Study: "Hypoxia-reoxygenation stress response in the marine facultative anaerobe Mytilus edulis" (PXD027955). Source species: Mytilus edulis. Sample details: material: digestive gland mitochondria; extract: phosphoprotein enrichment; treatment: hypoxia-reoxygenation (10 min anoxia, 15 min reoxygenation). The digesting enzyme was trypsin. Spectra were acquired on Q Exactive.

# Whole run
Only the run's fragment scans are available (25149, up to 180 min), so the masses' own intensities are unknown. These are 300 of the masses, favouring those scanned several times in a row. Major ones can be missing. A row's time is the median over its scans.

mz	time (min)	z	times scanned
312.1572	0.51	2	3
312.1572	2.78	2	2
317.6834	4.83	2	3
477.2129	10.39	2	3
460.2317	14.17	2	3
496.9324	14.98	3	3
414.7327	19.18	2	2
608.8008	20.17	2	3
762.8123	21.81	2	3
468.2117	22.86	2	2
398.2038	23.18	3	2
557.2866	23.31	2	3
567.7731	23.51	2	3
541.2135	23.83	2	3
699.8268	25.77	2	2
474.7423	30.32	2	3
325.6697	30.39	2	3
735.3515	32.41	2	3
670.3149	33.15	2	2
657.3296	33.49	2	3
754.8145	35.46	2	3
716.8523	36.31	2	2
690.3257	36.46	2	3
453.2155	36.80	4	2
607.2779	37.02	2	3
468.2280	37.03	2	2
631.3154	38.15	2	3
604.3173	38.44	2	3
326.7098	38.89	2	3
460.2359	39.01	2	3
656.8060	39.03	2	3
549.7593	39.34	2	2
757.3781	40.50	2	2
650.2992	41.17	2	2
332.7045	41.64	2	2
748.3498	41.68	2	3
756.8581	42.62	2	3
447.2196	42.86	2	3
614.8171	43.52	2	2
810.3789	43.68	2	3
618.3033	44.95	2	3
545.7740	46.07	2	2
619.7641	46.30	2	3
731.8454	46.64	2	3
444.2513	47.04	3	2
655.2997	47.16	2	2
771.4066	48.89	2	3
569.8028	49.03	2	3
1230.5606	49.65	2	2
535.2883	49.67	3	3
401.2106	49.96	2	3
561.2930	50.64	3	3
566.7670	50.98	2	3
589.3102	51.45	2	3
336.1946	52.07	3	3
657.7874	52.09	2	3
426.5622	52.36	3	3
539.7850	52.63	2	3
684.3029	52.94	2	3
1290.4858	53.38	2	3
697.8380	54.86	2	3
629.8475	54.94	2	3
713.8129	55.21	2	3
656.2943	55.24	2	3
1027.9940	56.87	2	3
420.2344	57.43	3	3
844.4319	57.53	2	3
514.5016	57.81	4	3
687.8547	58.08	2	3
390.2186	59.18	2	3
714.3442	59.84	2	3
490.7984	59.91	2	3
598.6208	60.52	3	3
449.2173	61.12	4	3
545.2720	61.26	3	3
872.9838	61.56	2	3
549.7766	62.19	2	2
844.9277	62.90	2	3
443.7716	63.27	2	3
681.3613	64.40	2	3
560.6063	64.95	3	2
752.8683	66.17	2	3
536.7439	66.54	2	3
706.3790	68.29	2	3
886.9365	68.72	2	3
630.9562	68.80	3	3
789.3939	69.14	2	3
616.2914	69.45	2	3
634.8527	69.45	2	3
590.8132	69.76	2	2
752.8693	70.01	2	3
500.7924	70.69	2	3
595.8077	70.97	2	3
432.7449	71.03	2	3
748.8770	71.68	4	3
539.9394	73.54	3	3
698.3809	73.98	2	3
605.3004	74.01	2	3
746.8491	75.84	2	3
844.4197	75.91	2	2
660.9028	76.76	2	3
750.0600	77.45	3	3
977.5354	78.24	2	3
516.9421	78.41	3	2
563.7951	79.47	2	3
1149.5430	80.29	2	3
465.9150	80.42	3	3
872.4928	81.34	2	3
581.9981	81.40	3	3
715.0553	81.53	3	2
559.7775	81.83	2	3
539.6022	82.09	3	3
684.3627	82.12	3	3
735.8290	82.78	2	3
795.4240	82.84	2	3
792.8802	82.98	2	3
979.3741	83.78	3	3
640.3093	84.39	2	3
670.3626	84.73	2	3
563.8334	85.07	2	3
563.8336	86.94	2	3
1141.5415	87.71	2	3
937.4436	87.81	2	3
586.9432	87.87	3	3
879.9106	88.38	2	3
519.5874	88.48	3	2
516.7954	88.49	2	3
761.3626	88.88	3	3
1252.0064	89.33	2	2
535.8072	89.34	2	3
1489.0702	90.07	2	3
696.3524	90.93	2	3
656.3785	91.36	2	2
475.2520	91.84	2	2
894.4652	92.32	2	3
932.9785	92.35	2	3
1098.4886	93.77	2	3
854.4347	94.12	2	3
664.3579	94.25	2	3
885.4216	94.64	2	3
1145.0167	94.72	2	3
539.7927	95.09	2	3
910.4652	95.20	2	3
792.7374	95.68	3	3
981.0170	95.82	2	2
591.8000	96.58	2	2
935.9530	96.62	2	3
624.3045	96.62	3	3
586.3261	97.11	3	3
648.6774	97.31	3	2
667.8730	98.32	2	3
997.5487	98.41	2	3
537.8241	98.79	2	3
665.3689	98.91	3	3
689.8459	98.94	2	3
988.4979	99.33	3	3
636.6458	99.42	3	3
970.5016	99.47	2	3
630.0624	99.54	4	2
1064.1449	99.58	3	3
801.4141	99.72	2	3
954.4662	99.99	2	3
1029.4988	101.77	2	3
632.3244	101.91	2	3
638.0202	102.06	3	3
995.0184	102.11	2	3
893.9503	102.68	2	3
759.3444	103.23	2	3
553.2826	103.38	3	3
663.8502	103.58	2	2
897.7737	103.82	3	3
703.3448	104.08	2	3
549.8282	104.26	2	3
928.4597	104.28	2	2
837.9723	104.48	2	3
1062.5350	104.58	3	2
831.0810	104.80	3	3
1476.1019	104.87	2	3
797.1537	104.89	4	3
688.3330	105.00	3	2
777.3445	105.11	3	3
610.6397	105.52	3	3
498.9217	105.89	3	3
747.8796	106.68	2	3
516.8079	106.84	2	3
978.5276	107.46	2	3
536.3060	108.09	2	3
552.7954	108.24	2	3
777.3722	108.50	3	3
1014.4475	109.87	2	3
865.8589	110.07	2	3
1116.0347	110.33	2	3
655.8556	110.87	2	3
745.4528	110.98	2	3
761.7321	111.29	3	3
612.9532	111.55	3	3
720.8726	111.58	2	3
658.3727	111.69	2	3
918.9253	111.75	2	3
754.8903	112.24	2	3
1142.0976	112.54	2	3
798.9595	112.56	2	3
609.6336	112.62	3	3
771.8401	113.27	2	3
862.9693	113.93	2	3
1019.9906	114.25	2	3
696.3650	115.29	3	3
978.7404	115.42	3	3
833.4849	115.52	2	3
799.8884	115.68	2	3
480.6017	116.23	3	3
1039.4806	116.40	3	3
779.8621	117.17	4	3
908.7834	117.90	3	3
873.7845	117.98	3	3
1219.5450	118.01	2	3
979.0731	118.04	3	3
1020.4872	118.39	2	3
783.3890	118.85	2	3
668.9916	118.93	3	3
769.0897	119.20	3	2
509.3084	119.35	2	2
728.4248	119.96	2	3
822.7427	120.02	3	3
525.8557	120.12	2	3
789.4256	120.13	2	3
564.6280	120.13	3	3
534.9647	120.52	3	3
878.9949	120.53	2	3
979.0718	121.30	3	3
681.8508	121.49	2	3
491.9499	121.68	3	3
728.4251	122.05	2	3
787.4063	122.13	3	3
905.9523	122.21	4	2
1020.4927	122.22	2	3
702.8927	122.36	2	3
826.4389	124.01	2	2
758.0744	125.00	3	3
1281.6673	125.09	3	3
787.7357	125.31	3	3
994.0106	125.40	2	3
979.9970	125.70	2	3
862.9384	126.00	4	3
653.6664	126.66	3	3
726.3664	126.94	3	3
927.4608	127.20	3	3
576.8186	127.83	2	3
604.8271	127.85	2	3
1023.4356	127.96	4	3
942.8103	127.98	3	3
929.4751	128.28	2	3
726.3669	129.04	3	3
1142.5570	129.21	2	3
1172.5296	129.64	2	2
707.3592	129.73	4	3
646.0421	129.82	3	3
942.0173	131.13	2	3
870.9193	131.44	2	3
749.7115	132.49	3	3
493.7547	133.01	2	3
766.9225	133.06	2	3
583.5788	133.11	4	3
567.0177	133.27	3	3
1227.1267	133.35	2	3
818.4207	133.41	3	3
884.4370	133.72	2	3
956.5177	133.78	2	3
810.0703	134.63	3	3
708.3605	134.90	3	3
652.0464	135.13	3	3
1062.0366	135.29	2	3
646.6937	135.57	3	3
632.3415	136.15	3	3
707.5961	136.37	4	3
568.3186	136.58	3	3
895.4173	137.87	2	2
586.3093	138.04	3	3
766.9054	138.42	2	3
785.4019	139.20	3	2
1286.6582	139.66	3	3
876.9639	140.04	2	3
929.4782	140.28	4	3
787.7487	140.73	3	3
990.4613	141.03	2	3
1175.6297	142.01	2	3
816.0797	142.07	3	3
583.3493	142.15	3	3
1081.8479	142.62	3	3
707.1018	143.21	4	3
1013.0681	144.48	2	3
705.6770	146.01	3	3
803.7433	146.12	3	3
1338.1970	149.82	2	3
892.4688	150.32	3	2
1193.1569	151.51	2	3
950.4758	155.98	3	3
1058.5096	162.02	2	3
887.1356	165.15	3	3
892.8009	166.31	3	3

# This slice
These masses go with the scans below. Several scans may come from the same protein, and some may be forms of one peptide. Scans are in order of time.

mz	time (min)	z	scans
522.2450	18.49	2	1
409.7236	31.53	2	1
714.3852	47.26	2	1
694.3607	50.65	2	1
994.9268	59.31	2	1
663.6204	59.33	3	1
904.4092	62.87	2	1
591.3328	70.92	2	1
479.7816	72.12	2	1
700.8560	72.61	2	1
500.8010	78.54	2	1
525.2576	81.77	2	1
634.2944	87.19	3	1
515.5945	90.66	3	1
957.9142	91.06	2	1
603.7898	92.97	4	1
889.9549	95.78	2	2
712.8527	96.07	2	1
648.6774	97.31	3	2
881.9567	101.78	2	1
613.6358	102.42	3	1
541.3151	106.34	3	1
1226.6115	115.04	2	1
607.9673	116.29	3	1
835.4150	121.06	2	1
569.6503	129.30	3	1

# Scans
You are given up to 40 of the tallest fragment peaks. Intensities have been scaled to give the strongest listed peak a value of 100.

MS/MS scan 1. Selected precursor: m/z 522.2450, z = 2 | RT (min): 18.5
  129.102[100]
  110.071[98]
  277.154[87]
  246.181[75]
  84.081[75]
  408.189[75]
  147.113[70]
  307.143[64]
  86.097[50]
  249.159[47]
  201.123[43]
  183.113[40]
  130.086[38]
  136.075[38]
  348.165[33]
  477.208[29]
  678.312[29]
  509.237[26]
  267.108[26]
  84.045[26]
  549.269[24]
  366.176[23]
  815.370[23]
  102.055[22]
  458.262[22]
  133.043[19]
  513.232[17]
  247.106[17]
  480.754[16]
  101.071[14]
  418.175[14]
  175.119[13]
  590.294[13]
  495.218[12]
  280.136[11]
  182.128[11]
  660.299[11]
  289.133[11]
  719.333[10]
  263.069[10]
Annotated peaks: 147.113 y1 +K | 307.143 y2 +C[Carbamidomethyl] | 549.269 y4 +LE | 678.312 y5 +E | 815.370 y6 +H | 408.189 y6++ | 366.176 b3 +EVH | 495.218 b4 +E | 129.102 y1-H2O | 130.086 y1-NH3 | 289.133 y2-H2O | 418.175 y3-H2O | 660.299 y5-H2O | 348.165 b3-H2O | 477.208 b4-H2O | 590.294 b5-H2O | 719.333 b6-H2O | 102.055 a1 | 201.123 a2 | 267.108 int(HE) | 509.237 int(HELE) | 84.045 imm(E-H2O) | 84.081 imm(K-NH3) | 86.097 imm(L/I) | 110.071 imm(H) | 133.043 imm(C(cam))
Best hit: EVHELEC[Carbamidomethyl]K
How sure: 99%
Runners-up: none found

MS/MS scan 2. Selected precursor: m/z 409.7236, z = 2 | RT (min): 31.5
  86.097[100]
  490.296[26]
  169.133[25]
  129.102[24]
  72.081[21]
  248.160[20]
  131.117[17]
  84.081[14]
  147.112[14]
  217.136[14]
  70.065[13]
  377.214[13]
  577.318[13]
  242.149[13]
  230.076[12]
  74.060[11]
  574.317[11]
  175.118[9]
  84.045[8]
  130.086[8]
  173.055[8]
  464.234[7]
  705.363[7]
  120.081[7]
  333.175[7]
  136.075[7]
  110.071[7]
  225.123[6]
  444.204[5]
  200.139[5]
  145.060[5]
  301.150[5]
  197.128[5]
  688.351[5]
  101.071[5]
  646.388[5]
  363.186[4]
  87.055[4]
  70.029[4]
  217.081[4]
Annotated peaks: 147.112 y1 +K | 333.175 y3 +GE | 574.317 y5 +IQ | 705.363 y6 +M | 129.102 y1-H2O | 130.086 y1-NH3 | 444.204 y4-NH3 | 217.136 a2 | 84.045 imm(E-H2O) | 84.081 imm(K-NH3) | 86.097 imm(L/I) | 101.071 imm(Q)
Best hit: LMIQGEK
How sure: 80%
Runners-up: DNVLTTR, 15%

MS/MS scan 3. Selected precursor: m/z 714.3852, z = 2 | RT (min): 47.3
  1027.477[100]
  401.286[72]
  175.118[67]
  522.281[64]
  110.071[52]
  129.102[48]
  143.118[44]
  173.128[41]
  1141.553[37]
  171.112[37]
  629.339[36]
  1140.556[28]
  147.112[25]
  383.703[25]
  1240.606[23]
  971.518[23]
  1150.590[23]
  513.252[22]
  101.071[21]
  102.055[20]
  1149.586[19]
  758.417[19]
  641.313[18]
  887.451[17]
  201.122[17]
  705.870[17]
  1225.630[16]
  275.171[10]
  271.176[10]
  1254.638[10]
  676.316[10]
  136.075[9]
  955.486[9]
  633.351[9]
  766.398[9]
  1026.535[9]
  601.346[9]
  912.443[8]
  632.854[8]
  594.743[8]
Annotated peaks: 175.118 y1 +R | 401.286 y3 +LI | 758.417 y6 +NQD | 887.451 y7 +E | 522.281 y8++ +R | 629.339 y10++ +VD | 171.112 b2 +AV | 912.443 b8 | 1027.477 b9 +D | 1140.556 b10 +L | 271.176 y2-NH3 | 1026.535 y8-NH3 | 1141.553 y9-NH3 | 1240.606 y10-NH3 | 143.118 a2 | 705.870 p-NH3++ | 101.071 imm(Q) | 102.055 imm(E)
Best hit: AVVDRENQDLIR
How sure: 99%
Runners-up: none found

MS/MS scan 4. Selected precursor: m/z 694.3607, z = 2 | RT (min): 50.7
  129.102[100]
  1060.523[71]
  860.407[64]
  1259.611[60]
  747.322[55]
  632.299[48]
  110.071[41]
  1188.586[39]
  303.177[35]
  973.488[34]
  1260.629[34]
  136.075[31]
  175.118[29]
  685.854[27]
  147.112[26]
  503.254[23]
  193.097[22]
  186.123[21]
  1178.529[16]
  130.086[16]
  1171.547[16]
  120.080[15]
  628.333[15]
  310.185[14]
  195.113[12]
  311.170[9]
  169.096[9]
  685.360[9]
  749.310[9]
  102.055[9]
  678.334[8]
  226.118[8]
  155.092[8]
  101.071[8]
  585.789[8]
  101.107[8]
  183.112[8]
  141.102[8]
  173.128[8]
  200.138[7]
Annotated peaks: 147.112 y1 +K | 1060.523 y9 | 1188.586 y10 +Q | 1259.611 y11 +A | 200.138 b2 +KA | 129.102 y1-H2O | 130.086 y1-NH3 | 1171.547 y10-NH3 | 585.789 y10-H2O++ | 183.112 b2-NH3 | 310.185 b3-H2O | 311.170 b3-NH3 | 101.107 a1 | 685.360 p-H2O++ | 101.071 imm(Q) | 102.055 imm(E)
Best hit: KAQKSQTPQEDK
How sure: 90%
Runners-up: none found

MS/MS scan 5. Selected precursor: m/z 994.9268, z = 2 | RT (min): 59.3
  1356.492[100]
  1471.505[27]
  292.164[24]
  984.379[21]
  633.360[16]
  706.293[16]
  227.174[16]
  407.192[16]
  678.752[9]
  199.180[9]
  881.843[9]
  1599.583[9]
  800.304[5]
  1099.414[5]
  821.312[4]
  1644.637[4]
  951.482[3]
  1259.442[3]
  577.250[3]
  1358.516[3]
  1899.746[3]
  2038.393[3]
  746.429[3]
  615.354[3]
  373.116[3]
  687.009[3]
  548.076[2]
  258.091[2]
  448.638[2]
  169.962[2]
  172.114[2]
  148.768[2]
Annotated peaks: 577.250 y4 | 706.293 y5 +E | 821.312 y6 +D | 984.379 y7 +Y | 1099.414 y8 +D | 1259.442 y9 +C[Carbamidomethyl] | 1356.492 y10 +P | 678.752 y10++ | 1471.505 y11 +D | 800.304 y12++ +K | 881.843 y13++ +Y | 227.174 b2 +IL | 633.360 b5 +YKD | 615.354 b5-H2O | 199.180 a2 | 258.091 int(PC[Carbamidomethyl]) | 292.164 int(YK) | 373.116 int(DPC[Carbamidomethyl]) | 407.192 int(YKD)
Best hit: ILYKDPC[Carbamidomethyl]DYDENQC[Carbamidomethyl]R
How sure: 99%
Runners-up: none found

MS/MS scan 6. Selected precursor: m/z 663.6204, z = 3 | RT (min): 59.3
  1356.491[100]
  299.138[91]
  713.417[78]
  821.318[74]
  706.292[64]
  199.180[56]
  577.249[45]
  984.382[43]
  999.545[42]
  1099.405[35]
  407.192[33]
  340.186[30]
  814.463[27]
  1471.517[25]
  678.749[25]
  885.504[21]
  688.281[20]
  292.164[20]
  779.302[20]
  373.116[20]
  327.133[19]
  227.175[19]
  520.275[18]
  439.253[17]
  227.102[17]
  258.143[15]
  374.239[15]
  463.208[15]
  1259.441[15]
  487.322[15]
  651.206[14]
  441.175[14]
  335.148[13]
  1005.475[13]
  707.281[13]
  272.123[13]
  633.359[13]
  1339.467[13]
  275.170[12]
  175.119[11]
Same neutral mass as scan 5, at another charge and at about the same time. The peaks in common include that scan's y5, y6, y7, y8, y9, y10, y10++ and y11.
Annotated peaks: 175.119 y1 +R | 335.148 y2 +C[Carbamidomethyl] | 463.208 y3 +Q | 577.249 y4 +N | 706.292 y5 +E | 821.318 y6 +D | 984.382 y7 +Y | 1099.405 y8 +D | 1259.441 y9 +C[Carbamidomethyl] | 1356.491 y10 +P | 678.749 y10++ | 1471.517 y11 +D | 227.175 b2 +IL | 633.359 b5 +YKD | 1005.475 b8 +PC[Carbamidomethyl]D | 688.281 y5-H2O | 1339.467 y10-NH3 | 199.180 a2 | 292.164 int(YK) | 373.116 int(DPC[Carbamidomethyl]) | 407.192 int(YKD) | 520.275 int(LYKD) | 651.206 int(PC[Carbamidomethyl]DYD)
Best hit: ILYKDPC[Carbamidomethyl]DYDENQC[Carbamidomethyl]R
How sure: 99%
Runners-up: none found

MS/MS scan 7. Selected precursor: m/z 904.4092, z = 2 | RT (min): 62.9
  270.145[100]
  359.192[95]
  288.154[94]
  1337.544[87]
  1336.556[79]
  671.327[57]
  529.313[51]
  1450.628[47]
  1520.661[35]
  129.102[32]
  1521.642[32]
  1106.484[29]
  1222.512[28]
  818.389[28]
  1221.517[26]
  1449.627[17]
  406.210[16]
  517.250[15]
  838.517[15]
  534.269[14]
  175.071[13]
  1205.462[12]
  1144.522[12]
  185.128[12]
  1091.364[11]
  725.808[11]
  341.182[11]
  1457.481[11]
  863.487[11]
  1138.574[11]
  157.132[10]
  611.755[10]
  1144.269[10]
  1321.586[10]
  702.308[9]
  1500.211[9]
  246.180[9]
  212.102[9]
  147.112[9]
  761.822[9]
Annotated peaks: 147.112 y1 +K | 246.180 y2 +V | 406.210 y3 +C[Carbamidomethyl] | 534.269 y4 +Q | 671.327 y5 +H | 818.389 y6 +F | 1106.484 y8 +C[Carbamidomethyl]Q | 1221.517 y9 +D | 1449.627 y11 +ID | 1520.661 y12 +A | 175.071 b2 +SS | 288.154 b3 +I | 359.192 b4 +A | 129.102 y1-H2O | 517.250 y4-NH3 | 270.145 b3-H2O | 341.182 b4-H2O | 157.132 int(IA-CO) | 185.128 int(IA) | 1222.512 y9 isotope
Best hit: SSIAIDDC[Carbamidomethyl]QFHQC[Carbamidomethyl]VK
How sure: 99%
Runners-up: none found

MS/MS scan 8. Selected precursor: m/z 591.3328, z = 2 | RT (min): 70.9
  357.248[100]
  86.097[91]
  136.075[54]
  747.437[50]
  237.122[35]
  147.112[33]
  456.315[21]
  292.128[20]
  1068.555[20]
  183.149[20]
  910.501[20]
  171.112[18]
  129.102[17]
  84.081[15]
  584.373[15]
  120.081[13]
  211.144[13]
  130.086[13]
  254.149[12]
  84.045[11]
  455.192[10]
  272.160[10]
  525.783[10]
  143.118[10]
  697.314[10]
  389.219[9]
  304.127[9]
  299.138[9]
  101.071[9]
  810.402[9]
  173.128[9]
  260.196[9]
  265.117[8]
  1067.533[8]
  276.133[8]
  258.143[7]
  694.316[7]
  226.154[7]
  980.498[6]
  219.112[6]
Annotated peaks: 147.112 y1 +K | 260.196 y2 +I | 357.248 y3 +P | 456.315 y4 +V | 584.373 y5 +Q | 747.437 y6 +Y | 910.501 y7 +Y | 171.112 b2 +LG | 272.160 b3 +T | 129.102 y1-H2O | 130.086 y1-NH3 | 525.783 y9-H2O++ | 254.149 b3-H2O | 143.118 a2 | 183.149 int(PI-CO) | 211.144 int(PI) | 237.122 int(TY-CO) | 265.117 int(TY) | 292.128 int(YQ) | 455.192 int(YYQ) | 84.045 imm(Q-NH3) | 84.081 imm(K-NH3) | 86.097 imm(L/I) | 101.071 imm(Q) | 136.075 imm(Y)
Best hit: LGTYYQVPIK
How sure: 99%
Runners-up: none found

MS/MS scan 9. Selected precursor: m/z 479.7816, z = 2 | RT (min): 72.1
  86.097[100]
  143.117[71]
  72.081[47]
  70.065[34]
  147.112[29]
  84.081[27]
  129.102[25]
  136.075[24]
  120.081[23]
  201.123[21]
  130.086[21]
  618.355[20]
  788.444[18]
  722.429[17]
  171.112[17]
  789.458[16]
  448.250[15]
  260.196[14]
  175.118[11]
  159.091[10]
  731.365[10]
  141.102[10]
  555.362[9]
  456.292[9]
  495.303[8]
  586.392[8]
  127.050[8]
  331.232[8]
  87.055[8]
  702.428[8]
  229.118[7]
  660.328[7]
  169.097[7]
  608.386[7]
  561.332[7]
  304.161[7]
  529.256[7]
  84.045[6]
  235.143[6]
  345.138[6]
Annotated peaks: 147.112 y1 +K | 260.196 y2 +L | 331.232 y3 +A | 586.392 y6 +AAL | 788.444 y8 +SD | 171.112 b2 +AV | 129.102 y1-H2O | 130.086 y1-NH3 | 143.117 a2 | 345.138 int(SDAA) | 72.081 imm(V) | 84.081 imm(K-NH3) | 86.097 imm(L/I)
Best hit: AVSDAALALK
How sure: 75%
Runners-up: none found

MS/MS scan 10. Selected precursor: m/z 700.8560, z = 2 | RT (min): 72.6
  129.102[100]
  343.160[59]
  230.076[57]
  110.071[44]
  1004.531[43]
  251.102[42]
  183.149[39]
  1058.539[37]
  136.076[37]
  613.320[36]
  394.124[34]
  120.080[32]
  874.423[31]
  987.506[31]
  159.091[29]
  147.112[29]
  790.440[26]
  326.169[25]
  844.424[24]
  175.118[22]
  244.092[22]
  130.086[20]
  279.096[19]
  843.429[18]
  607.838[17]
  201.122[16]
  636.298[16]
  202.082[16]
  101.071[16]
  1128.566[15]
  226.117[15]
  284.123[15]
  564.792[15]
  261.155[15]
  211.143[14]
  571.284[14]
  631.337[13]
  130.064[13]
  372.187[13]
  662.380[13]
Annotated peaks: 147.112 y1 +K | 261.155 y2 +N | 631.337 y5 +LQE | 874.423 y7 +NE | 987.506 y8 +L | 1058.539 y9 +A | 230.076 b2 +ND | 343.160 b3 +L | 129.102 y1-H2O | 130.086 y1-NH3 | 372.187 y3-H2O | 202.082 a2 | 101.071 imm(Q)
Best hit: NDLALNELQENK
How sure: 99%
Runners-up: none found

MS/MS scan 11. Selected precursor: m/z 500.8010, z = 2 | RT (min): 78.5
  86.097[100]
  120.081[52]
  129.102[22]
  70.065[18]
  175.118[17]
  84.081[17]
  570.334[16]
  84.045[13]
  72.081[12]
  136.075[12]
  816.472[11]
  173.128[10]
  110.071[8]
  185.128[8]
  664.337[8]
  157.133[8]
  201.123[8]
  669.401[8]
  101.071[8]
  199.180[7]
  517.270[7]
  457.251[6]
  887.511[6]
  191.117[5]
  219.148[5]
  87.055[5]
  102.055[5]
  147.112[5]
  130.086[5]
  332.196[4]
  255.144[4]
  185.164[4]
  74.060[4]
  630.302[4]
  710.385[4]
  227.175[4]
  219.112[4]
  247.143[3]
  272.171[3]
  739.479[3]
Annotated peaks: 175.118 y1 +R | 272.171 y2 +P | 457.251 y4 +NA | 570.334 y5 +I | 669.401 y6 +V | 816.472 y7 +F | 887.511 y8 +A | 185.128 b2 +IA | 332.196 b3 +F | 255.144 y2-NH3 | 157.133 a2 | 191.117 int(AF-CO) | 219.112 int(AF) | 219.148 int(FV-CO) | 247.143 int(FV) | 70.065 imm(P) | 72.081 imm(V) | 86.097 imm(L/I) | 87.055 imm(N) | 120.081 imm(F)
Best hit: IAFVINAPR
How sure: 99%
Runners-up: none found

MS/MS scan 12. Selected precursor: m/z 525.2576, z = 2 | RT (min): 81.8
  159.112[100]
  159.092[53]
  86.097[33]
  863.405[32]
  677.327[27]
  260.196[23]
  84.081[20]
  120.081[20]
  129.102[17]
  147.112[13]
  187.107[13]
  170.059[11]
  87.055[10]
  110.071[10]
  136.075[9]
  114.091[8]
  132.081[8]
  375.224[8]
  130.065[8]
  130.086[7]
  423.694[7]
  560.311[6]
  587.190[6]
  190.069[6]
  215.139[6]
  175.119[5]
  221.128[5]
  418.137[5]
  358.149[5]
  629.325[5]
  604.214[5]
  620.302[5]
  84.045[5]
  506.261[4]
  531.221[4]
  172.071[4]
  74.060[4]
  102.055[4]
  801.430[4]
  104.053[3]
Annotated peaks: 147.112 y1 +K | 260.196 y2 +L | 375.224 y3 +D | 506.261 y4 +M | 620.302 y5 +N | 677.327 y6 +G | 863.405 y7 +W | 187.107 b2 +SV | 129.102 y1-H2O | 130.086 y1-NH3 | 423.694 y7-NH3++ | 159.112 a2 | 172.071 int(GN) | 358.149 int(WGN) | 418.137 int(GNMD) | 84.081 imm(K-NH3) | 86.097 imm(L/I) | 87.055 imm(N) | 104.053 imm(M) | 159.092 imm(W)
Best hit: SVWGNMDLK
How sure: 99%
Runners-up: none found

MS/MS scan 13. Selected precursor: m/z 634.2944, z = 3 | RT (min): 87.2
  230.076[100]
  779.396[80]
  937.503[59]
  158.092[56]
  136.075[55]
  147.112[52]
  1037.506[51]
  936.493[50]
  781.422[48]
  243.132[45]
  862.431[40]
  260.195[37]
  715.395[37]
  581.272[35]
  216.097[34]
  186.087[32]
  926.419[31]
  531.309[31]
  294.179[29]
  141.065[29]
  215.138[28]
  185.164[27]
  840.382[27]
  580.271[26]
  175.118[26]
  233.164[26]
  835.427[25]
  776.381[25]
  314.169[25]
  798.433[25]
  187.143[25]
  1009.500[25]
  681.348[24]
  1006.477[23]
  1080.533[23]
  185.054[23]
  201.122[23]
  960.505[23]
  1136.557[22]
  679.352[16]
Annotated peaks: 147.112 y1 +K | 260.195 y2 +I | 531.309 y5 +AAE | 779.396 y7 +TM[Oxidation] | 926.419 y8 +M[Oxidation] | 186.087 b2 +NA | 715.395 y7-CH4SO | 862.431 y8-CH4SO | 1009.500 y9-CH4SO | 1080.533 y10-CH4SO | 158.092 a2 | 314.169 int(AEI)
Best hit: NATNVEQAFM[Oxidation]TM[Oxidation]AAEIK
How sure: 90%
Runners-up: none found

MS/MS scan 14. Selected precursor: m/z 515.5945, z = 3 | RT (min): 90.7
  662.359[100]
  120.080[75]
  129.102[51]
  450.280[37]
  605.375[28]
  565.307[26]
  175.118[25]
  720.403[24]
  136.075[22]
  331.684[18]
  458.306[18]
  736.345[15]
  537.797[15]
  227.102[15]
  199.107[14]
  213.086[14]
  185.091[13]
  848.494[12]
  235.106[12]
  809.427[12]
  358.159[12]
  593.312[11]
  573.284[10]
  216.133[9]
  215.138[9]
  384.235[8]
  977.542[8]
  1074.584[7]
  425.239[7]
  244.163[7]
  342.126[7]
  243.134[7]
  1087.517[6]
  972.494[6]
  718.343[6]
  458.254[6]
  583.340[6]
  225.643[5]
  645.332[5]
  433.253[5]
Annotated peaks: 175.118 y1 +R | 450.280 y3 +FK | 225.643 y3++ | 565.307 y4 +D | 662.359 y5 +P | 331.684 y5++ | 809.427 y6 +F | 972.494 y7 +Y | 1087.517 y8 +D | 216.133 b2 +SK | 458.254 b4 +LE | 573.284 b5 +D | 736.345 b6 +Y | 433.253 y3-NH3 | 645.332 y5-NH3 | 199.107 b2-NH3 | 718.343 b6-H2O | 185.091 int(PD-CO) | 213.086 int(PD) | 215.138 int(LE-CO) | 243.134 int(LE) | 358.159 int(LED) | 120.080 imm(F) | 136.075 imm(Y)
Best hit: SKLEDYFPDFKR
How sure: 98%
Runners-up: none found

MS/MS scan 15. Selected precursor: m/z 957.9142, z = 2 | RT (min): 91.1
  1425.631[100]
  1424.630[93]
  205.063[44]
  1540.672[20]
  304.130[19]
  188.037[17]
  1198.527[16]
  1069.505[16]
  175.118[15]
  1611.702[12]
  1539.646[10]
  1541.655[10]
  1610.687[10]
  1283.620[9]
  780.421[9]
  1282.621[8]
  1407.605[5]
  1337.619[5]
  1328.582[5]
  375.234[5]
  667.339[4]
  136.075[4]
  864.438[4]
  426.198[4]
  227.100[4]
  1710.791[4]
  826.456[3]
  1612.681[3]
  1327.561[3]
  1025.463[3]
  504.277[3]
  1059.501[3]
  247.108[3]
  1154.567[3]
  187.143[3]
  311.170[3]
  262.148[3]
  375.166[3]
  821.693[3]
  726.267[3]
Annotated peaks: none made
Best hit: none found

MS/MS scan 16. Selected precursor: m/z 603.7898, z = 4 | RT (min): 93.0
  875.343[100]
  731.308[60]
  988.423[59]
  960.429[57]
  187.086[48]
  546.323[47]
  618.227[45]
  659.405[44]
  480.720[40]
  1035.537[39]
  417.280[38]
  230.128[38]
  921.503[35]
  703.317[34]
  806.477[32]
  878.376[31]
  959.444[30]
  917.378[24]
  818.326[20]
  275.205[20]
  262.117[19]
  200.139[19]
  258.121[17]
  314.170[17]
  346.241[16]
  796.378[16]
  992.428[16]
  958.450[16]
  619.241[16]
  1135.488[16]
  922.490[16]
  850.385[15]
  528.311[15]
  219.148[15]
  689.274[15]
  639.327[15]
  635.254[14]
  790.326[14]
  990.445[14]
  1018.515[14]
Annotated peaks: 275.205 y2 +KK | 346.241 y3 +A | 417.280 y4 +A | 546.323 y5 +E | 659.405 y6 +L | 806.477 y7 +F | 921.503 y8 +D | 1035.537 y9 +N | 639.327 y11++ +NQ | 258.121 b2 +AW | 689.274 b5 +C[Carbamidomethyl]RD | 818.326 b6 +E | 875.343 b7 +G | 988.423 b8 +I | 1135.488 b9 +F | 528.311 y5-H2O | 1018.515 y9-NH3 | 230.128 a2 | 790.326 a6 | 960.429 a8 | 200.139 int(AK) | 262.117 int(FN) | 314.170 int(LEA)
Best hit: AWC[Carbamidomethyl]RDEGIFNQNDFLEAAKK
How sure: 99%
Runners-up: none found

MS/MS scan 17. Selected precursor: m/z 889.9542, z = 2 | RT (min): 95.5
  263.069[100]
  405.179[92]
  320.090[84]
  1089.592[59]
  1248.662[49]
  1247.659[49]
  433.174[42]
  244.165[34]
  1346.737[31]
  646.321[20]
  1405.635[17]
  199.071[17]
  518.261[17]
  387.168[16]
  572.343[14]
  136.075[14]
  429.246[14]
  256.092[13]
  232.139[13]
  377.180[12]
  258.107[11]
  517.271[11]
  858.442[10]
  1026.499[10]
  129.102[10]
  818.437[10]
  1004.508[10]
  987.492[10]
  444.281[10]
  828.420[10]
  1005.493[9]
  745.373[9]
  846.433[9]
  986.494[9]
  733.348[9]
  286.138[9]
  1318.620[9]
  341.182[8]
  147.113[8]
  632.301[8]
Annotated peaks: 147.113 y1 +K | 244.165 y2 +P | 444.281 y4 +SL | 572.343 y5 +Q | 1089.592 y10 | 1247.659 y12 +GT | 1346.737 y13 +V | 263.069 b2 +M[Oxidation]D | 320.090 b3 +G | 433.174 b4 +I | 129.102 y1-H2O | 199.071 b2-CH4SO | 256.092 b3-CH4SO | 1405.635 b14-NH3 | 405.179 a4 | 286.138 int(DGI) | 518.261 int(PSGYI) | 646.321 int(PSGYIQ) | 136.075 imm(Y) | 1248.662 y12 isotope
Best hit: M[Oxidation]DGIVGTPSGYIQSLPK
How sure: 99%
Runners-up: none found

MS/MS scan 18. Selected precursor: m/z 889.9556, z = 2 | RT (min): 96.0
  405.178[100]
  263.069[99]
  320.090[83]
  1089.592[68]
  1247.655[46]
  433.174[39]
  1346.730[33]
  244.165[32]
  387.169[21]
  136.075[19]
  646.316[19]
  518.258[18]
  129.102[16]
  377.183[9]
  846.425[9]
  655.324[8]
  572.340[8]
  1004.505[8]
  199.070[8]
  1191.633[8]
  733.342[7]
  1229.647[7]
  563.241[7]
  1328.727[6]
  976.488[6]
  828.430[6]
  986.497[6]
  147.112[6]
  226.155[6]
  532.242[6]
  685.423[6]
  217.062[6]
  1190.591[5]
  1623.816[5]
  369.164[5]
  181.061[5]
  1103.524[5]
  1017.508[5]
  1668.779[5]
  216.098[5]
Same precursor as scan 17. Recurring here: scan 17's b3, b4, y1, y2, y5, y10, y12 and y13.
Annotated peaks: 147.112 y1 +K | 244.165 y2 +P | 572.340 y5 +QSL | 685.423 y6 +I | 1089.592 y10 | 1247.655 y12 +GT | 1346.730 y13 +V | 263.069 b2 +M[Oxidation]D | 320.090 b3 +G | 433.174 b4 +I | 532.242 b5 +V | 129.102 y1-H2O | 226.155 y2-H2O | 1229.647 y12-H2O | 1328.727 y13-H2O | 199.070 b2-CH4SO | 405.178 a4 | 216.098 int(QS) | 518.258 int(PSGYI) | 646.316 int(PSGYIQ) | 136.075 imm(Y)
Best hit: M[Oxidation]DGIVGTPSGYIQSLPK
How sure: 99%
Runners-up: none found

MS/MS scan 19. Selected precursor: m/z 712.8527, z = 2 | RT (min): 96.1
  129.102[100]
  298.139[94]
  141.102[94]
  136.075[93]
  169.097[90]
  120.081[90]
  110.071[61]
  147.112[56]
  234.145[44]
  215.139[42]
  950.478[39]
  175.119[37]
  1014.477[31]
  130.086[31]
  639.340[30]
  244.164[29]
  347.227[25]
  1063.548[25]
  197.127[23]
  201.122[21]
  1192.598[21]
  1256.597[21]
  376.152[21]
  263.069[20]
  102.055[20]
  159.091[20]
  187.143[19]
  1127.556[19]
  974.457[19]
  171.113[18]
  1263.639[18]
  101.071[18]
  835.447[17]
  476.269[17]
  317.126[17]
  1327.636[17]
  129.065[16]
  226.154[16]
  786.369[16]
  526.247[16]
Annotated peaks: 147.112 y1 +K | 234.145 y2 +S | 347.227 y3 +L | 476.269 y4 +E | 639.340 y5 +Y | 1014.477 y8 +DM[Oxidation]L | 1127.556 y9 +I | 1256.597 y10 +E | 1327.636 y11 +A | 169.097 b2 +PA | 298.139 b3 +E | 526.247 b5 +ID | 786.369 b7 +M[Oxidation]L | 129.102 y1-H2O | 130.086 y1-NH3 | 835.447 y7-CH4SO | 950.478 y8-CH4SO | 1192.598 y10-CH4SO | 1263.639 y11-CH4SO | 141.102 a2 | 201.122 int(LS) | 263.069 int(DM[Oxidation]) | 376.152 int(IDM[Oxidation]) | 102.055 imm(E) | 136.075 imm(Y)
Best hit: PAEIDM[Oxidation]LYELSK
How sure: 99%
Runners-up: none found

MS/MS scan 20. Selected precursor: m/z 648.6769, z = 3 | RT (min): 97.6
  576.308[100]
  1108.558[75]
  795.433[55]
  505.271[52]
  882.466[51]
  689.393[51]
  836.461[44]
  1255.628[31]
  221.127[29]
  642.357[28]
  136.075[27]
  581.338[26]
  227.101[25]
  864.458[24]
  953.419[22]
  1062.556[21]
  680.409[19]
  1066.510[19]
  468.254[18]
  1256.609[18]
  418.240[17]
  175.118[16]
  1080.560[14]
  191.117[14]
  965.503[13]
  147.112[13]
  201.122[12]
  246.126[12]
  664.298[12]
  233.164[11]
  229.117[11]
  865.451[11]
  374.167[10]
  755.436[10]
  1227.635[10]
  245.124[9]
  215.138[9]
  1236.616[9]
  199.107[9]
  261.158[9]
Annotated peaks: 175.118 y1 +R | 418.240 y4 +GVS | 505.271 y5 +S | 576.308 y6 +A | 689.393 y7 +I | 836.461 y8 +F | 965.503 y9 +E | 1062.556 y10 +P | 468.254 b4 | 581.338 b5 +L | 680.409 b6 +V | 795.433 b7 +D | 882.466 b8 +S | 1108.558 b10 +PE | 1255.628 b11 +F | 245.124 y2-NH3 | 864.458 b8-H2O | 1080.560 a10 | 1227.635 a11 | 199.107 int(PE-CO) | 201.122 int(DL-CO) | 227.101 int(PE) | 229.117 int(DL) | 233.164 int(FI-CO) | 261.158 int(FI) | 374.167 int(PEF)
Best hit: RPVDLVDSPEFIASGVSR
How sure: 99%
Runners-up: none found

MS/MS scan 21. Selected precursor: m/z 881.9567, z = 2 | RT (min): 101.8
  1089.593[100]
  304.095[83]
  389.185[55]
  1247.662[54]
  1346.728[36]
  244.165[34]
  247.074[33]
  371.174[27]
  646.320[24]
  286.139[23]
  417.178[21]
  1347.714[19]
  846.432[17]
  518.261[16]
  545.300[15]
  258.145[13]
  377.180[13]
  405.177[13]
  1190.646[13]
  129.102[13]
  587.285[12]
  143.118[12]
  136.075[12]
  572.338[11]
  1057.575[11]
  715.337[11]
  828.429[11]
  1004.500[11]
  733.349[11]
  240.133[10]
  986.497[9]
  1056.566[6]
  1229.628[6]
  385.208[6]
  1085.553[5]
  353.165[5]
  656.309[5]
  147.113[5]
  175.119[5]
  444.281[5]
Against scan 17, this peptide measures about 16.00 Da lighter. Recurring here: that scan's y1, y2, y4, y5, y10, y12 and y13. Moved by the same mass: that scan's b2 to 247.074, b3 to 304.095, b4 to 417.178.
Annotated peaks: 147.113 y1 +K | 244.165 y2 +P | 444.281 y4 +SL | 572.338 y5 +Q | 1089.593 y10 | 545.300 y10++ | 1190.646 y11 +T | 1247.662 y12 +G | 1346.728 y13 +V | 247.074 b2 +MD | 304.095 b3 +G | 417.178 b4 +I | 129.102 y1-H2O | 656.309 b7-H2O | 389.185 a4 | 240.133 int(VGT-H2O) | 258.145 int(VGT) | 286.139 int(DGI) | 385.208 int(DGIV) | 405.177 int(PSGY) | 518.261 int(PSGYI) | 646.320 int(PSGYIQ) | 136.075 imm(Y)
Best hit: MDGIVGTPSGYIQSLPK
How sure: 99%
Runners-up: none found

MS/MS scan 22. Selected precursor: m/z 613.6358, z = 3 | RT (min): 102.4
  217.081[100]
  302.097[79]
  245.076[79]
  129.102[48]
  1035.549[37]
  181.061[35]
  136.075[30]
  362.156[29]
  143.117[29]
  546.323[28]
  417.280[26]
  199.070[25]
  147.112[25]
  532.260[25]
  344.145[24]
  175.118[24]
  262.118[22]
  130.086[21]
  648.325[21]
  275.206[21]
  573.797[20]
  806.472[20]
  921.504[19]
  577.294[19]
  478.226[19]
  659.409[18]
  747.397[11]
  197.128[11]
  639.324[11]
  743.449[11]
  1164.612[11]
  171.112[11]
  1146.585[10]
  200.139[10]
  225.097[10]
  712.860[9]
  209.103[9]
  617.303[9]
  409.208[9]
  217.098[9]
Compared with scan 16, this peptide measures about 573.24 Da lighter. Shared peaks include that scan's y2, y4, y5, y6, y7, y8, y9 and y11++. Shifted by that mass: that scan's b6 to 245.076 (b2 here), b7 to 302.097 (b3 here).
Annotated peaks: 147.112 y1 +K | 275.206 y2 +K | 417.280 y4 +AA | 546.323 y5 +E | 659.409 y6 +L | 806.472 y7 +F | 921.504 y8 +D | 1035.549 y9 +N | 639.324 y11++ +NQ | 712.860 y12++ +F | 245.076 b2 +DE | 302.097 b3 +G | 129.102 y1-H2O | 130.086 y1-NH3 | 1146.585 y10-NH3 | 573.797 y10-NH3++ | 217.081 a2 | 143.117 int(GI-CO) | 171.112 int(GI) | 200.139 int(AK) | 262.118 int(FN)
Best hit: DEGIFNQNDFLEAAKK
How sure: 99%
Runners-up: none found

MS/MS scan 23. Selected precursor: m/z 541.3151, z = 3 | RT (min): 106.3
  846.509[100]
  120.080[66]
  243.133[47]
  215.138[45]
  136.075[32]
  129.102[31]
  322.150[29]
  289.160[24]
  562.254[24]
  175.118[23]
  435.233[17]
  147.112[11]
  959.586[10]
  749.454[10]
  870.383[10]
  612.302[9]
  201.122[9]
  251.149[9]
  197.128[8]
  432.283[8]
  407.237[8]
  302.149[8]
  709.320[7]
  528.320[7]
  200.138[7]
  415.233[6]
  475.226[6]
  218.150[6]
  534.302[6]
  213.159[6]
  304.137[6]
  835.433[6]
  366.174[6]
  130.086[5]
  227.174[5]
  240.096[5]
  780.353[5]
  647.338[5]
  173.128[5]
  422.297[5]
Annotated peaks: 147.112 y1 +K | 218.150 y2 +A | 432.283 y4 +LT | 749.454 y7 +GFL | 846.509 y8 +P | 959.586 y9 +L | 243.133 b2 +IE | 129.102 y1-H2O | 130.086 y1-NH3 | 200.138 y2-H2O | 201.122 y2-NH3 | 215.138 a2 | 197.128 int(VP) | 227.174 int(LL) | 251.149 int(HL) | 302.149 int(PGF) | 304.137 int(PSH-H2O) | 322.150 int(PSH) | 415.233 int(LPGF) | 435.233 int(PSHL) | 528.320 int(PGFLL) | 120.080 imm(F)
Best hit: IEVPSHLPGFLLTAK
How sure: 99%
Runners-up: none found

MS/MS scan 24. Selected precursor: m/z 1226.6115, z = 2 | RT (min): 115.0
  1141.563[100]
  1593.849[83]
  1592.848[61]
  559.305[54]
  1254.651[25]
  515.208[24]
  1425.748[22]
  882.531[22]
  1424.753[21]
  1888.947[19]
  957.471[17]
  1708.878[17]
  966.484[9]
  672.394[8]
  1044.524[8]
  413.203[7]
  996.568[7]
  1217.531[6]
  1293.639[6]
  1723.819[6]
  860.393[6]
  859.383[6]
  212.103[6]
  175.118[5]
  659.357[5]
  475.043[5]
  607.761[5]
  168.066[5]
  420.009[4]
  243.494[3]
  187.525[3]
Annotated peaks: 175.118 y1 +R | 957.471 y7 | 1044.524 y8 +S | 1141.563 y9 +P | 1254.651 y10 +I | 1424.753 y12 +GL | 1592.848 y14 +PA | 859.383 b9 | 1293.639 b14-NH3 | 212.103 int(PN) | 515.208 int(PNSTD) | 860.393 b9 isotope | 1425.748 y12 isotope | 1593.849 y14 isotope
Best hit: VGTSPNSTDPAGLIPSPELQEWR with an M+1 precursor
How sure: 90%
Runners-up: none found

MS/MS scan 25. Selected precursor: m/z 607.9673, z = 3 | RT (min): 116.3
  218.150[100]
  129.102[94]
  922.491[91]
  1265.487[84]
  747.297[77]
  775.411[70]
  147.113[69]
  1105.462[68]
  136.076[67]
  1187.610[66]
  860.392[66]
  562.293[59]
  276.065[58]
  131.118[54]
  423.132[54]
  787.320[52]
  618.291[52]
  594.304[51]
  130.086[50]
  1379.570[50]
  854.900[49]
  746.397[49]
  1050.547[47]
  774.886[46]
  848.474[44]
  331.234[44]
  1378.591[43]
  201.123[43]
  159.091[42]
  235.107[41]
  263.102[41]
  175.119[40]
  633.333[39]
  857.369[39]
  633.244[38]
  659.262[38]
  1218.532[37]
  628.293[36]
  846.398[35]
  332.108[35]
Annotated peaks: 147.113 y1 +K | 218.150 y2 +A | 331.234 y3 +I | 775.411 y7 | 922.491 y8 +F | 1050.547 y9 +Q | 1187.610 y10 +H | 594.304 y10++ | 774.886 y13++ +DFV | 854.900 y14++ +C[Carbamidomethyl] | 1378.591 b11 | 129.102 y1-H2O | 130.086 y1-NH3 | 201.123 y2-NH3 | 846.398 y14-NH3++ | 332.108 int(SED) | 423.132 int(C[Carbamidomethyl]DF)
Best hit: LC[Carbamidomethyl]DFVHQFSEDIIAK
How sure: 99%
Runners-up: none found

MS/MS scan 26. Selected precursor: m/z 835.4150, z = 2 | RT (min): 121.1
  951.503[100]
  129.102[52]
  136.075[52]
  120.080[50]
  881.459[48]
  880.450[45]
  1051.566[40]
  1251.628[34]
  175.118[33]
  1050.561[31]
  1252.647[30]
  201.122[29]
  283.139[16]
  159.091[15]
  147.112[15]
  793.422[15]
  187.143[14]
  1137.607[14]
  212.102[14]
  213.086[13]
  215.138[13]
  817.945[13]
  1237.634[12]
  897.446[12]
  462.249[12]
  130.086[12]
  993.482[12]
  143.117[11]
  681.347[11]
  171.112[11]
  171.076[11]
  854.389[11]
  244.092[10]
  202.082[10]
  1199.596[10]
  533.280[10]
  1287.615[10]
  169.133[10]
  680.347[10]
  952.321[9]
Annotated peaks: 175.118 y1 +R | 462.249 y3 +WT | 533.280 y4 +A | 680.347 y5 +F | 793.422 y6 +I | 880.450 y7 +S | 951.503 y8 +A | 1050.561 y9 +V | 1137.607 y10 +S | 1251.628 y11 +N | 213.086 b2-H2O | 120.080 imm(F) | 159.091 imm(W) | 881.459 y7 isotope | 1051.566 y9 isotope
Best hit: ETSTNSVASIFAWTR
How sure: 99%
Runners-up: none found

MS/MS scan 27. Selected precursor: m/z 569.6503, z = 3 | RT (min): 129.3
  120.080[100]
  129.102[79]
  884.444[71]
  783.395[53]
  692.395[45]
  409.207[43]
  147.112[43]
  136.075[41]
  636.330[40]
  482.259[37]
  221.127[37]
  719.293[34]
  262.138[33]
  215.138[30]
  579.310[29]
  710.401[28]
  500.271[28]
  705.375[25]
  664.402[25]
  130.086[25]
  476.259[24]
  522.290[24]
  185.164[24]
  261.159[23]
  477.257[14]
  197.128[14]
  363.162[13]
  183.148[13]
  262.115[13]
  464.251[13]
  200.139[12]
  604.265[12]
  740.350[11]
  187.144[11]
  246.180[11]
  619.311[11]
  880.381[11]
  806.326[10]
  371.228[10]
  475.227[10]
Annotated peaks: 147.112 y1 +K | 262.138 y2 +D | 409.207 y3 +F | 522.290 y4 +L | 636.330 y5 +N | 783.395 y6 +F | 884.444 y7 +T | 371.228 b3 +ELK | 500.271 b4 +E | 710.401 b6 +PL | 129.102 y1-H2O | 130.086 y1-NH3 | 619.311 y5-NH3 | 482.259 b4-H2O | 579.310 b5-H2O | 692.395 b6-H2O | 215.138 a2 | 261.159 int(LF) | 262.115 int(FN) | 363.162 int(TFN) | 120.080 imm(F)
Best hit: ELKEPLLTFNLFDK
How sure: 99%
Runners-up: none found

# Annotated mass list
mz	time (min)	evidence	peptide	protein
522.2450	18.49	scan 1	EVHELEC[Carbamidomethyl]K	NAP1L1 (A0A8S3Q040)
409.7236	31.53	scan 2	LMIQGEK (uncertain)	-
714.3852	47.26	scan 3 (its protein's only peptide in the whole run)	AVVDRENQDLIR	ATAD3A_B (A0A8S3TS71) (rests on one peptide)
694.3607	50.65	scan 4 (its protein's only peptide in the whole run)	KAQKSQTPQEDK	DUF6589 domain-containing protein (A0A8S3SQJ0) (rests on one peptide)
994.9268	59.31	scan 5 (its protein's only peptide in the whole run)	ILYKDPC[Carbamidomethyl]DYDENQC[Carbamidomethyl]R	Chitin-binding type-2 domain-containing protein (A0A8S3PRA8) (rests on one peptide)
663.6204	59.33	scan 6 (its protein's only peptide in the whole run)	ILYKDPC[Carbamidomethyl]DYDENQC[Carbamidomethyl]R	Chitin-binding type-2 domain-containing protein (A0A8S3PRA8) (rests on one peptide)
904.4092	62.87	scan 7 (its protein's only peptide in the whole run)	SSIAIDDC[Carbamidomethyl]QFHQC[Carbamidomethyl]VK	RNA helicase (A0A8S3PUI8) (rests on one peptide)
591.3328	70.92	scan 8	LGTYYQVPIK	Glutathione S-transferase kappa (A0A8S3UEG8)
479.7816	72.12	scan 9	AVSDAALALK (uncertain)	-
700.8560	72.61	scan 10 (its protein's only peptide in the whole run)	NDLALNELQENK	Endoplasmic reticulum junction formation protein lunapark (A0A8S3RWT4) (rests on one peptide)
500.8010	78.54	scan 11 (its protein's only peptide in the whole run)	IAFVINAPR	SEC14-like protein 6,Retinal-binding protein,SEC14-like protein 3,SEC14-like protein 2,SEC14-like protein 4 (A0A8S3R7V6) (rests on one peptide)
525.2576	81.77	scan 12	SVWGNMDLK	Glutathione S-transferase kappa (A0A8S3UEG8)
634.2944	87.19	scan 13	NATNVEQAFM[Oxidation]TM[Oxidation]AAEIK	RAB1A (A0A8S3RBN7)
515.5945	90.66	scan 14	SKLEDYFPDFKR	Guanine nucleotide-binding protein G(s) subunit alpha (A0A8S3PU17)
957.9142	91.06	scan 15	not assigned	-
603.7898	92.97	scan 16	AWC[Carbamidomethyl]RDEGIFNQNDFLEAAKK	Glutathione S-transferase kappa (A0A8S3UEG8)
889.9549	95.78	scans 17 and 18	M[Oxidation]DGIVGTPSGYIQSLPK	NAP1L1 (A0A8S3Q040)
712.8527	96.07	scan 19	PAEIDM[Oxidation]LYELSK	NADH dehydrogenase [ubiquinone] flavoprotein 1, mitochondrial (A0A8S3TEM8)
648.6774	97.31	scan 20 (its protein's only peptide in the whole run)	RPVDLVDSPEFIASGVSR	non-specific serine/threonine protein kinase (A0A8S3Q152) (rests on one peptide)
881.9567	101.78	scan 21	MDGIVGTPSGYIQSLPK	NAP1L1 (A0A8S3Q040)
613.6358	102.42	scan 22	DEGIFNQNDFLEAAKK	Glutathione S-transferase kappa (A0A8S3UEG8)
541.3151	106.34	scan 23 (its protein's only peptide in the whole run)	IEVPSHLPGFLLTAK	DENND4 (A0A8S3SWF1) (rests on one peptide)
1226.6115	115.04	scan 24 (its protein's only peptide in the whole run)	VGTSPNSTDPAGLIPSPELQEWR with an M+1 precursor	Glutathione synthetase (A0A8S3QSP1) (rests on one peptide)
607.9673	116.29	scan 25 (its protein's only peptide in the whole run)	LC[Carbamidomethyl]DFVHQFSEDIIAK	CYP4B1 (A0A8S3UFK1) (rests on one peptide)
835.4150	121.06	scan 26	ETSTNSVASIFAWTR	Isocitrate dehydrogenase [NADP] (A0A8S3QY77)
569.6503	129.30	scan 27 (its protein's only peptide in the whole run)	ELKEPLLTFNLFDK	ARHGAP12_27 (A0A8S3Q5G0) (rests on one peptide)

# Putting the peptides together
- Scans 1, 17, 18 and 21: 2 peptides of NAP1L1 (MEDL_5331, A0A8S3Q040). These scans cover residues 57-73 and 99-106 of its 406 residues.
- Scans 8, 12, 16 and 22: 4 peptides of Glutathione S-transferase kappa (MEDL_56366, A0A8S3UEG8). These scans cover residues 32-40, 82-91 and 134-153 of its 235 residues.